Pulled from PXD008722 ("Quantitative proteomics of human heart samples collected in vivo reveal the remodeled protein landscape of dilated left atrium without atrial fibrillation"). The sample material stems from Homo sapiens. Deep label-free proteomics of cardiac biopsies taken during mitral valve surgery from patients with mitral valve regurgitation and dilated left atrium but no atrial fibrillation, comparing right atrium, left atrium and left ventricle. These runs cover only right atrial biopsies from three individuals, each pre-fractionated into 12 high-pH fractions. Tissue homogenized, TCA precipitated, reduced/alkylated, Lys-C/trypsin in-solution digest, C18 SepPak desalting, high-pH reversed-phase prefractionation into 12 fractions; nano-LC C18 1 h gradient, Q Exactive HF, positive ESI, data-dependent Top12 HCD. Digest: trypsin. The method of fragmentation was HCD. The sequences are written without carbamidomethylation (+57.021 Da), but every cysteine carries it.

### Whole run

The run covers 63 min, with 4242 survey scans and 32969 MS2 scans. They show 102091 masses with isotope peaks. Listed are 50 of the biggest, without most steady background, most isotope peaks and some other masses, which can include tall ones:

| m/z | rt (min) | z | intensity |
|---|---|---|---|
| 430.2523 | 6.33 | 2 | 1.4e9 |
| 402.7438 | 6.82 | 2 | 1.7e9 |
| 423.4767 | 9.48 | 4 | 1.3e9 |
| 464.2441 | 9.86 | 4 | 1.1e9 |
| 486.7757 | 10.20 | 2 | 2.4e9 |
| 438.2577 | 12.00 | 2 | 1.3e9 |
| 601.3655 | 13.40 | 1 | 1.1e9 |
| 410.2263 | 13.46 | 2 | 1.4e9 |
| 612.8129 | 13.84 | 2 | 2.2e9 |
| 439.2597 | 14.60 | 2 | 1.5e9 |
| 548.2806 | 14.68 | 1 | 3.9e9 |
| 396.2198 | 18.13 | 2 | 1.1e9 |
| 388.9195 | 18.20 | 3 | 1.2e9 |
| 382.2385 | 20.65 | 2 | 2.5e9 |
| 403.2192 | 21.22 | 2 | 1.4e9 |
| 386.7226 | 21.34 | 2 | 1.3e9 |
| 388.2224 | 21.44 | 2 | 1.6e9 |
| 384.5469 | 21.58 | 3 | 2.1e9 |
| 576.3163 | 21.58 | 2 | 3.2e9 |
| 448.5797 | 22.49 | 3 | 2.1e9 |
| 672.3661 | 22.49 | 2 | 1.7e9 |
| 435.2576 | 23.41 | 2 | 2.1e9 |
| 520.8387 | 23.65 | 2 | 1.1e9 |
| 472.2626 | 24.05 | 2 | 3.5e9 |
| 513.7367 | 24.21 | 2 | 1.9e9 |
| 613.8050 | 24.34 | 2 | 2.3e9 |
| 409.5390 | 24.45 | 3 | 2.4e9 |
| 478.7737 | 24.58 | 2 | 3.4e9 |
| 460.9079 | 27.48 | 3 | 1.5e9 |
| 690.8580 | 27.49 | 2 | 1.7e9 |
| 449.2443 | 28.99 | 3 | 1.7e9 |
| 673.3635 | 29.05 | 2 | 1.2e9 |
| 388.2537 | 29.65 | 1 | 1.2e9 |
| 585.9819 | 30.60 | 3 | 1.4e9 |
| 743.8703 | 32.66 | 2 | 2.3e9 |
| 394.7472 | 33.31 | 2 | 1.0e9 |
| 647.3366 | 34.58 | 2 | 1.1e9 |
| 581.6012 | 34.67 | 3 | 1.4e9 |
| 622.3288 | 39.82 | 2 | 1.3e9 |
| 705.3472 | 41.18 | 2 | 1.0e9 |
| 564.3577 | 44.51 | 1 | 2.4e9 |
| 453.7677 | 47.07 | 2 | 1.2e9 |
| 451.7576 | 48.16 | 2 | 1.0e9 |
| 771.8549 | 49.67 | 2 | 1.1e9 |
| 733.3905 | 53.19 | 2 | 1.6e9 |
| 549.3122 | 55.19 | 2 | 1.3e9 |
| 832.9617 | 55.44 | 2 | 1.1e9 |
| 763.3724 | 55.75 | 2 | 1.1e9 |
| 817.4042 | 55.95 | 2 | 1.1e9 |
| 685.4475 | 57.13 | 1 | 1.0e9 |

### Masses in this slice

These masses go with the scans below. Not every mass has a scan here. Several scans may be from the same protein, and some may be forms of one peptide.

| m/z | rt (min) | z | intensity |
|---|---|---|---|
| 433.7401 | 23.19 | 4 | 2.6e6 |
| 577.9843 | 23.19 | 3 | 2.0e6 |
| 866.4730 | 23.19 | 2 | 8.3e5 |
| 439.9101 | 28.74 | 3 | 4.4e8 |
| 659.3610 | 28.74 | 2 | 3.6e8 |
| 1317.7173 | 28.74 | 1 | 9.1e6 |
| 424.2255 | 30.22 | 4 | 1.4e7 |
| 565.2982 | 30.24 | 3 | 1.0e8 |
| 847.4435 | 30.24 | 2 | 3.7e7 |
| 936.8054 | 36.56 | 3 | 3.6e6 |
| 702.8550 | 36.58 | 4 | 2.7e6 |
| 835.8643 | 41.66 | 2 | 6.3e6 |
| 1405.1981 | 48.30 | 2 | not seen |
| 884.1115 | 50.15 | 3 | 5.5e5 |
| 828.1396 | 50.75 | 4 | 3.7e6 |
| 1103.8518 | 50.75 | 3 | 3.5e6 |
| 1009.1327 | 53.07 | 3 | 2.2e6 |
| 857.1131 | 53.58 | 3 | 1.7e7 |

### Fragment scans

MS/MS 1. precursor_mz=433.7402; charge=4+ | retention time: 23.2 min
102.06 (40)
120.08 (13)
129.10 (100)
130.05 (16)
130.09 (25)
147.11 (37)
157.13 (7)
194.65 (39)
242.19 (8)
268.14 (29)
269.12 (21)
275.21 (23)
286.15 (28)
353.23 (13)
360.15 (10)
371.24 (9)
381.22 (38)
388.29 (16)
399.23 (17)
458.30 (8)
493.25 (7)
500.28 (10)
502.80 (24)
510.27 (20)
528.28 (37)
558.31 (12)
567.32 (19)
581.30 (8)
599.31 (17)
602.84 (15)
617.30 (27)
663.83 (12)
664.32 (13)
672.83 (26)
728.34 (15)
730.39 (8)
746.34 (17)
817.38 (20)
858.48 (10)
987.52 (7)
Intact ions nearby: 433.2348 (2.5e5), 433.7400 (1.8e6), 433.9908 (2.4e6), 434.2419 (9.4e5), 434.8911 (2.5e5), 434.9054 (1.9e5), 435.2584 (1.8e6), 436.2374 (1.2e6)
ID: ERLEAQ(deam)TRPFDLKK 0.99
Ions assigned:
* 129.10 = y1-H2O+
* 102.06 = a1+
* 194.65 = y3++
* 381.22 = b3-H2O+
* 147.11 = y1+
* 528.28 = b4+
* 268.14 = b2-H2O+
* 286.15 = b2+
* 672.83 = b11++
* 130.09 = y1-NH3+
* 502.80 = y8++
* 275.21 = y2+
* 269.12 = b2-NH3+
* 510.27 = b4-H2O+
* 567.32 = y9++
* 399.23 = b3+
* 599.31 = b5+
* 388.29 = y3+
* 602.84 = y10++
* 120.08 = imm F
* 664.32 = b11-H2O++ 13C
* 663.83 = b11-H2O++
* 558.31 = y9-H2O++
* 500.28 = a4+
* 360.15 = int(PFD)
* 371.24 = a3+
* 242.19 = int(LK)
* 581.30 = b5-H2O+
* 493.25 = b8++

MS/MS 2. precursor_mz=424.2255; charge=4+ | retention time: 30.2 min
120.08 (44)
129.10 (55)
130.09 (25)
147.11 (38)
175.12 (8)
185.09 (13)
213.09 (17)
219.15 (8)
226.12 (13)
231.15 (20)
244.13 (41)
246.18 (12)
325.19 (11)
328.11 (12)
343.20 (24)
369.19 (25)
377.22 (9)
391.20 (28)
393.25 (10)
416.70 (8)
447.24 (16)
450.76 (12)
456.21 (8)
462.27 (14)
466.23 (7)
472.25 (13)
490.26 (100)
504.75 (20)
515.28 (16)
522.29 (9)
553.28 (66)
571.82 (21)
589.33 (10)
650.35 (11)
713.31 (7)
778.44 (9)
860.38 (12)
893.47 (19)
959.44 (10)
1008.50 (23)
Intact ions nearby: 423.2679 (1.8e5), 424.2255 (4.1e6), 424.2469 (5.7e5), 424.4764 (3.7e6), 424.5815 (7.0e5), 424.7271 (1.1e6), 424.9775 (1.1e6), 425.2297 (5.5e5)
ID: KDVFVPDDKQEFVK 0.99
Ions assigned:
* 490.26 = b4+
* 553.28 = y9++
* 129.10 = y1-H2O+
* 120.08 = imm F
* 244.13 = b2+
* 147.11 = y1+
* 130.09 = y1-NH3+
* 369.19 = y9+++
* 343.20 = b3+
* 1008.50 = y8+
* 504.75 = y8++
* 893.47 = y7+
* 213.09 = int(PD)
* 447.24 = y7++
* 462.27 = a4+
* 472.25 = b4-H2O+
* 185.09 = int(PD-CO)
* 226.12 = b2-H2O+
* 328.11 = int(PDD)
* 246.18 = y2+
* 325.19 = b3-H2O+
* 650.35 = y5+
* 393.25 = y3+
* 589.33 = b5+
* 522.29 = y4+
* 778.44 = y6+
* 456.21 = int(PDDK)
* 713.31 = int(PDDKQE)

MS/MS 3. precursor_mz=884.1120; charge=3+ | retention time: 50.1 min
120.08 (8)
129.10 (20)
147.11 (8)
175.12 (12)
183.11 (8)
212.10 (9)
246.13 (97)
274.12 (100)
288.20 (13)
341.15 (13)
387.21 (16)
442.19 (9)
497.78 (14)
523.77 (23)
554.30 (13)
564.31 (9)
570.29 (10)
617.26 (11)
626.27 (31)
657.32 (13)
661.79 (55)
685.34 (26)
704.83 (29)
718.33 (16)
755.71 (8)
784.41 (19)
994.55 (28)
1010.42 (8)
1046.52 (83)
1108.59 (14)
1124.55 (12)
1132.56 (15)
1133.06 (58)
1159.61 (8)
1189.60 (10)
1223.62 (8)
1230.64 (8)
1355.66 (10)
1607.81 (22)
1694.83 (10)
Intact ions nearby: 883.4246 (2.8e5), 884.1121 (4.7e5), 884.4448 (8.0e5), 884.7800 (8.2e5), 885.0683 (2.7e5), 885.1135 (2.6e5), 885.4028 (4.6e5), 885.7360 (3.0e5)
ID: CIIPNETKSPGVMDNPLVMHQ(deam)LR 0.98
Ions assigned:
* 274.12 = b2+
* 246.13 = a2+
* 994.55 = y8+
* 685.34 = y5+
* 1607.81 = y14+
* 784.41 = y6+
* 387.21 = b3+
* 1132.56 = y20++
* 1108.59 = y9+
* 497.78 = y8++
* 554.30 = y4+
* 288.20 = y2+
* 657.32 = int(PNETKS)
* 341.15 = int(PNE)
* 175.12 = y1+
* 1694.83 = y15+
* 570.29 = int(PNETK)
* 442.19 = int(PNET)
* 212.10 = int(PN)
* 1223.62 = y10+

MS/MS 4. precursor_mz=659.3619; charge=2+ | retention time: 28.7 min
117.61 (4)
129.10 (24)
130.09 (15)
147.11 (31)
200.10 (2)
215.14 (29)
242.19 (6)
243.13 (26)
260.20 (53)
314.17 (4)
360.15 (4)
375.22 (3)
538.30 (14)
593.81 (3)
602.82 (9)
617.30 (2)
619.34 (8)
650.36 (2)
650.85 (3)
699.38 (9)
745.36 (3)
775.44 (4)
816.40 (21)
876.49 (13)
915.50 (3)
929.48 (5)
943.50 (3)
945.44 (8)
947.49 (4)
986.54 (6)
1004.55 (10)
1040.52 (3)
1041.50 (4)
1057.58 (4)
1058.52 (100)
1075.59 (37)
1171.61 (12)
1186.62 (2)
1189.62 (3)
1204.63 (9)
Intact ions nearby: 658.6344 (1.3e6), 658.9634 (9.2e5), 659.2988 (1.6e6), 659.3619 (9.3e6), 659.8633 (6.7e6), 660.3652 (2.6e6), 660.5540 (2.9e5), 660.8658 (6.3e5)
ID: LEAQTRPFDLK 0.99
Ions assigned:
* 1058.52 = b9+
* 260.20 = y2+
* 1075.59 = y9+
* 147.11 = y1+
* 215.14 = a2+
* 243.13 = b2+
* 129.10 = y1-H2O+
* 130.09 = y1-NH3+
* 538.30 = y9++
* 876.49 = y7+
* 1171.61 = b10+
* 1004.55 = y8+
* 602.82 = y10++
* 1204.63 = y10+
* 699.38 = b6+
* 619.34 = y5+
* 986.54 = y8-H2O+
* 242.19 = y2-H2O+
* 314.17 = b3+
* 775.44 = y6+
* 1057.58 = y9-H2O+
* 360.15 = int(PFD)
* 1041.50 = b9-NH3+
* 375.22 = y3+
* 943.50 = b8+
* 593.81 = y10-H2O++
* 915.50 = a8+
* 650.85 = prec-NH3++
* 650.36 = prec-H2O++
* 200.10 = int(AQ)
* 1186.62 = y10-H2O+

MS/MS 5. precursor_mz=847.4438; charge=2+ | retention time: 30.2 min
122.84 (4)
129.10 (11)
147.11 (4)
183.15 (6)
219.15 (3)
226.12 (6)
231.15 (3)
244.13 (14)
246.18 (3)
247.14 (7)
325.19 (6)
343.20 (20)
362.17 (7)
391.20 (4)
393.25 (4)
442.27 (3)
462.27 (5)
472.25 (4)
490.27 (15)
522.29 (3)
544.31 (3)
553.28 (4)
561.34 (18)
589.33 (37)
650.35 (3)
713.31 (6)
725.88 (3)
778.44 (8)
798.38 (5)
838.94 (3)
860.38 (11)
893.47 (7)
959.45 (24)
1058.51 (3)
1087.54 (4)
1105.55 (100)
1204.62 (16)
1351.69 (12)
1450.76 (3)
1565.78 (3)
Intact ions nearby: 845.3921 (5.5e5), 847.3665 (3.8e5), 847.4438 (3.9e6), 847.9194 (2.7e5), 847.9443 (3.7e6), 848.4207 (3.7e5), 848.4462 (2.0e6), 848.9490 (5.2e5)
The same neutral mass as scan 2, at another charge and at about the same time. Recurring here: scan 2's y1+, y2+, y3+, y4+, y5+, y6+, y7+ and y9++.
ID: KDVFVPDDKQEFVK 0.99
Ions assigned:
* 1105.55 = y9+
* 589.33 = b5+
* 343.20 = b3+
* 561.34 = a5+
* 1204.62 = y10+
* 490.27 = b4+
* 244.13 = b2+
* 1351.69 = y11+
* 129.10 = y1-H2O+
* 778.44 = y6+
* 362.17 = int(DVF)
* 893.47 = y7+
* 247.14 = int(VF)
* 325.19 = b3-H2O+
* 226.12 = b2-H2O+
* 713.31 = int(PDDKQE)
* 462.27 = a4+
* 1087.54 = y9-H2O+
* 553.28 = y9++
* 147.11 = y1+
* 472.25 = b4-H2O+
* 393.25 = y3+
* 650.35 = y5+
* 1450.76 = y12+
* 838.94 = prec-NH3++
* 1565.78 = y13+
* 522.29 = y4+
* 219.15 = int(VF-CO)
* 725.88 = y12++
* 246.18 = y2+

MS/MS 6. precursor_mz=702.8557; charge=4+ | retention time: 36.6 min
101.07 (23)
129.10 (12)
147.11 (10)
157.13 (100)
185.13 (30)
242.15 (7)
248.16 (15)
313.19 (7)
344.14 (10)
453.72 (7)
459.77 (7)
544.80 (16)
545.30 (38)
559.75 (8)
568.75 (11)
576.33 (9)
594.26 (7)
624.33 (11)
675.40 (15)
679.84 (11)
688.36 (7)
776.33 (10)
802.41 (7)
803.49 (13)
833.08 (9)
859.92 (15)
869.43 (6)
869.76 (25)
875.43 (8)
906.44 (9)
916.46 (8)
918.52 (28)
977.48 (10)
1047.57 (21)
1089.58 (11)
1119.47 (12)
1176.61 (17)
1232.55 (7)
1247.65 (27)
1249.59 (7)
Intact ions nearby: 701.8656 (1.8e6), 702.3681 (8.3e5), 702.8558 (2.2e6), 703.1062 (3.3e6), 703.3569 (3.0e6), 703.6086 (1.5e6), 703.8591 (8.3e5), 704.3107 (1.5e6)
ID: ALQEAHQQALDDLQAEEDKVNTLTK 0.99
Ions assigned:
* 157.13 = a2+
* 185.13 = b2+
* 918.52 = y8+
* 1247.65 = y11+
* 101.07 = imm Q
* 1047.57 = y9+
* 1176.61 = y10+
* 248.16 = y2+
* 675.40 = y6+
* 859.92 = y15++
* 803.49 = y7+
* 129.10 = y1-H2O+
* 624.33 = y11++
* 679.84 = y12-NH3++
* 344.14 = int(LDD)
* 977.48 = b9+
* 147.11 = y1+
* 576.33 = y5+
* 906.44 = b8+
* 916.46 = y16++
* 875.43 = y23+++
* 688.36 = y12++
* 242.15 = int(LQ)
* 313.19 = b3+
* 453.72 = b8++
* 459.77 = y8++
* 802.41 = y14++

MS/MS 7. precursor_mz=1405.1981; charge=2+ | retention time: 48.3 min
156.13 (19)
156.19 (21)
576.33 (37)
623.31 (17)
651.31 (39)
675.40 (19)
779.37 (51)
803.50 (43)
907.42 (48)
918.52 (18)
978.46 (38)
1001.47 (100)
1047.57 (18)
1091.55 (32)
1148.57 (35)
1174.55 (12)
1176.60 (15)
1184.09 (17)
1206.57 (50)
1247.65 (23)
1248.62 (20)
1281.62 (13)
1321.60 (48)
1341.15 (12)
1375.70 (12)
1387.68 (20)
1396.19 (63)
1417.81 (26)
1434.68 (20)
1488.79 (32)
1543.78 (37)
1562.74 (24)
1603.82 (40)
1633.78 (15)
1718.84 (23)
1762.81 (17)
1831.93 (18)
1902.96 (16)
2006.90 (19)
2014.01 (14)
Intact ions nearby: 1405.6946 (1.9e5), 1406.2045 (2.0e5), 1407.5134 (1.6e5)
Relative to scan 6, this peptide measures about 0.99 Da heavier. Shared peaks include that scan's y5+, y6+, y7+, y8+, y9+, y10+ and y11+. Shifted by that mass: scan 6's b8+ to 907.42, b9+ to 978.46.
ID: ALQ(deam)EAHQQALDDLQAEEDKVNTLTK 0.95
Ions assigned:
* 1396.19 = prec-H2O++
* 779.37 = b7+
* 1206.57 = b11+
* 1321.60 = b12+
* 907.42 = b8+
* 803.50 = y7+
* 1603.82 = y14+
* 651.31 = b6+
* 978.46 = b9+
* 576.33 = y5+
* 1148.57 = y20++
* 1091.55 = b10+
* 1488.79 = y13+
* 1562.74 = b14+
* 1718.84 = y15+
* 1247.65 = y11+
* 1434.68 = b13+
* 675.40 = y6+
* 2006.90 = b18+
* 1831.93 = y16+
* 1047.57 = y9+
* 918.52 = y8+
* 623.31 = a6+
* 1184.09 = y21++
* 1762.81 = b16+
* 1902.96 = y17+
* 1176.60 = y10+
* 1633.78 = b15+
* 2014.01 = y18-NH3+
* 1281.62 = b23++
* 1375.70 = y12+
* 1174.55 = b21++

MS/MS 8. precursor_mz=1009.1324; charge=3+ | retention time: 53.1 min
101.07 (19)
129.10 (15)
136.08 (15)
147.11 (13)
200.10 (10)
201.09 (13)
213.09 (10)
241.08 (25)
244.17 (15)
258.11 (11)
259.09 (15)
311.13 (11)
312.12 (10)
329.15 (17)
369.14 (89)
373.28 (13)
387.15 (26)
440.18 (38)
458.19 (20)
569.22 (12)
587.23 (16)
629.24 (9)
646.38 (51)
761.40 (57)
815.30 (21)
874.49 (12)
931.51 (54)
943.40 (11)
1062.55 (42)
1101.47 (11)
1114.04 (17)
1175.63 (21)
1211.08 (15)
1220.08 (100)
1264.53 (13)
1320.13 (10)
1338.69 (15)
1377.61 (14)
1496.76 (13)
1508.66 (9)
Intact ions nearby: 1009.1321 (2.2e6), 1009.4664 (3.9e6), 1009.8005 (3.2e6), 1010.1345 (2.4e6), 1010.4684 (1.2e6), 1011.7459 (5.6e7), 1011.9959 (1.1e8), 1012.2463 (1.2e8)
ID: EEQAEPDGTEEADKSAYLMGLN(deam)SADLLK 0.99
Ions assigned:
* 1220.08 = y23++
* 369.14 = b3-H2O+
* 761.40 = y7+
* 931.51 = y9+
* 646.38 = y6+
* 1062.55 = y10+
* 440.18 = b4-H2O+
* 387.15 = b3+
* 241.08 = b2-H2O+
* 1175.63 = y11+
* 458.19 = b4+
* 101.07 = imm Q
* 329.15 = int(EQA)
* 1114.04 = y21++
* 587.23 = b5+
* 136.08 = imm Y
* 1338.69 = y12+
* 259.09 = b2+
* 129.10 = y1-H2O+
* 1211.08 = y23-H2O++
* 147.11 = y1+
* 1496.76 = y14+
* 373.28 = y3+
* 201.09 = int(AE)
* 569.22 = b5-H2O+
* 874.49 = y8+
* 311.13 = int(EQA-H2O)
* 258.11 = int(EQ)
* 1320.13 = y25++
* 200.10 = int(QA)
* 213.09 = int(PD)
* 629.24 = int(PDGTEE)

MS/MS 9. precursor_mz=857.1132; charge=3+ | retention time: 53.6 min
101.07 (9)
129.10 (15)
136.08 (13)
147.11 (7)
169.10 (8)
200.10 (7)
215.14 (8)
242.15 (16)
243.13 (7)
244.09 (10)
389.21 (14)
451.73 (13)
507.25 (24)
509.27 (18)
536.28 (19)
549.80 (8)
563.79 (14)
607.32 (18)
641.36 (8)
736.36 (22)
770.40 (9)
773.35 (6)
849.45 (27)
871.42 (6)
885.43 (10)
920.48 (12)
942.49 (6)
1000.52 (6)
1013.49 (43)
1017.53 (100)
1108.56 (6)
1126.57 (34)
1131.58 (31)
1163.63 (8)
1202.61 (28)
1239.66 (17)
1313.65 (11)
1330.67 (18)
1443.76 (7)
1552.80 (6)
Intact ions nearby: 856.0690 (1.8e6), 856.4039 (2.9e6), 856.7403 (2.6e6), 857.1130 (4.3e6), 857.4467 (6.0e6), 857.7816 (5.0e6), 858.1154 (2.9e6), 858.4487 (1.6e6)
ID: SPGKGTLEDQIIQANPALEAFGNAK 0.99
Ions assigned:
* 1017.53 = y10+
* 1013.49 = b10+
* 1126.57 = b11+
* 1131.58 = y11+
* 1202.61 = y12+
* 849.45 = y8+
* 507.25 = b10++
* 736.36 = y7+
* 536.28 = y5+
* 1330.67 = y13+
* 607.32 = y6+
* 509.27 = y10++
* 1239.66 = b12+
* 242.15 = int(QI)
* 129.10 = y1-H2O+
* 389.21 = y4+
* 563.79 = b11++
* 920.48 = y9+
* 1313.65 = y13-NH3+
* 885.43 = b9+
* 244.09 = int(DQ)
* 101.07 = imm Q
* 770.40 = b8+
* 215.14 = int(TL)
* 641.36 = b7+
* 169.10 = int(PA)
* 1443.76 = y14+
* 147.11 = y1+
* 200.10 = int(QA)
* 243.13 = int(LE)
* 1000.52 = y10-NH3+
* 1108.56 = b11-H2O+
* 1552.80 = b15+

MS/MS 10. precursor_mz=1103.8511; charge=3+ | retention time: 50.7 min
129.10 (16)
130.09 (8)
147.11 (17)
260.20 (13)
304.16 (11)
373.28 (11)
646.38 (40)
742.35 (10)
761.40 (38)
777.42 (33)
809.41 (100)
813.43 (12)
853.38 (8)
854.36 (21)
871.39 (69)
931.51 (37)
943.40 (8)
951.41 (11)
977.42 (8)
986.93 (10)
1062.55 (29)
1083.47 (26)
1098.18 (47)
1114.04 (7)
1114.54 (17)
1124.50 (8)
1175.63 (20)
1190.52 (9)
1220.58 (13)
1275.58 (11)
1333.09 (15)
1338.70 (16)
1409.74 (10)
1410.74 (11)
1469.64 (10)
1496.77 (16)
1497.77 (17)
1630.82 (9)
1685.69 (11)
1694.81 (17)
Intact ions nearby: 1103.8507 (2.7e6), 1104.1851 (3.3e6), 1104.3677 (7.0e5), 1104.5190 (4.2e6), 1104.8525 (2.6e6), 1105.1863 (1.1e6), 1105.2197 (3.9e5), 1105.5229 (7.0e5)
Relative to scan 8, this peptide measures about 284.16 Da heavier. Shared peaks include that scan's y6+, y7+, y9+, y10+, y11+, y12+, y14+ and y21++. Moved by the same mass: scan 8's b4+ to 742.35 (b6+ here), b5+ to 871.39 (b7+ here).
ID: QREEQAEPDGTEEADKSAYLMGLN(deam)SADLLK 0.99
Ions assigned:
* 871.39 = b7+
* 1098.18 = prec-NH3+++
* 646.38 = y6+
* 761.40 = y7+
* 931.51 = y9+
* 1062.55 = y10+
* 1083.47 = b9+
* 854.36 = b7-NH3+
* 1175.63 = y11+
* 147.11 = y1+
* 1497.77 = y14+ 13C
* 1114.54 = y21++ 13C
* 1496.77 = y14+
* 1338.70 = y12+
* 129.10 = y1-H2O+
* 260.20 = y2+
* 373.28 = y3+
* 951.41 = b8-NH3+
* 1410.74 = y13+ 13C
* 1685.69 = b15+
* 1409.74 = y13+
* 742.35 = b6+
* 853.38 = b7-H2O+
* 977.42 = b18-H2O++
* 1124.50 = b20++
* 130.09 = y1-NH3+
* 1114.04 = y21++

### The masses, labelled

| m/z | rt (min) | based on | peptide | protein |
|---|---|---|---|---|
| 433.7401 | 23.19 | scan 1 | ERLEAQ(deam)TRPFDLKK | MYH7 |
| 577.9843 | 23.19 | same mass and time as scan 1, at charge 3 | ERLEAQ(deam)TRPFDLKK | MYH7 |
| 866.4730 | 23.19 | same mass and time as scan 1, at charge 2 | ERLEAQ(deam)TRPFDLKK | MYH7 |
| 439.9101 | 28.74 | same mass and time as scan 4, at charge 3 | LEAQTRPFDLK | MYH7 |
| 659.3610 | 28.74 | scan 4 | LEAQTRPFDLK | MYH7 |
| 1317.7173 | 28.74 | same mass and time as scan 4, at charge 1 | LEAQTRPFDLK | MYH7 |
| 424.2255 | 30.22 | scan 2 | KDVFVPDDKQEFVK | MYH7 |
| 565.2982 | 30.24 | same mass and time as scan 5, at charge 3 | KDVFVPDDKQEFVK | MYH7 |
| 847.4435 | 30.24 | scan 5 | KDVFVPDDKQEFVK | MYH7 |
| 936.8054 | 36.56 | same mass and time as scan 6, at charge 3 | ALQEAHQQALDDLQAEEDKVNTLTK | MYH7 |
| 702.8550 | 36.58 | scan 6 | ALQEAHQQALDDLQAEEDKVNTLTK | MYH7 |
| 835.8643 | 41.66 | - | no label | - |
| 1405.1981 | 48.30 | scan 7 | ALQ(deam)EAHQQALDDLQAEEDKVNTLTK | MYH7 |
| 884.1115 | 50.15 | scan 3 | CIIPNETKSPGVMDNPLVMHQ(deam)LR | MYH7 |
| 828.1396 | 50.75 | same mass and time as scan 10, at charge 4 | QREEQAEPDGTEEADKSAYLMGLN(deam)SADLLK | MYH7 |
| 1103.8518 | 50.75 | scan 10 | QREEQAEPDGTEEADKSAYLMGLN(deam)SADLLK | MYH7 |
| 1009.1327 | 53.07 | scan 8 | EEQAEPDGTEEADKSAYLMGLN(deam)SADLLK | MYH7 |
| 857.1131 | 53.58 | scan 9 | SPGKGTLEDQIIQANPALEAFGNAK | MYH7 |

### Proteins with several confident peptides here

- Scans 1, 2, 3, 4, 5, 6, 7, 8, 9 and 10: 8 peptides of Myosin-7 (MYH7, P12883). These scans cover residues 22-48, 210-234, 368-397, 672-694 and 998-1022 of its 1935 residues.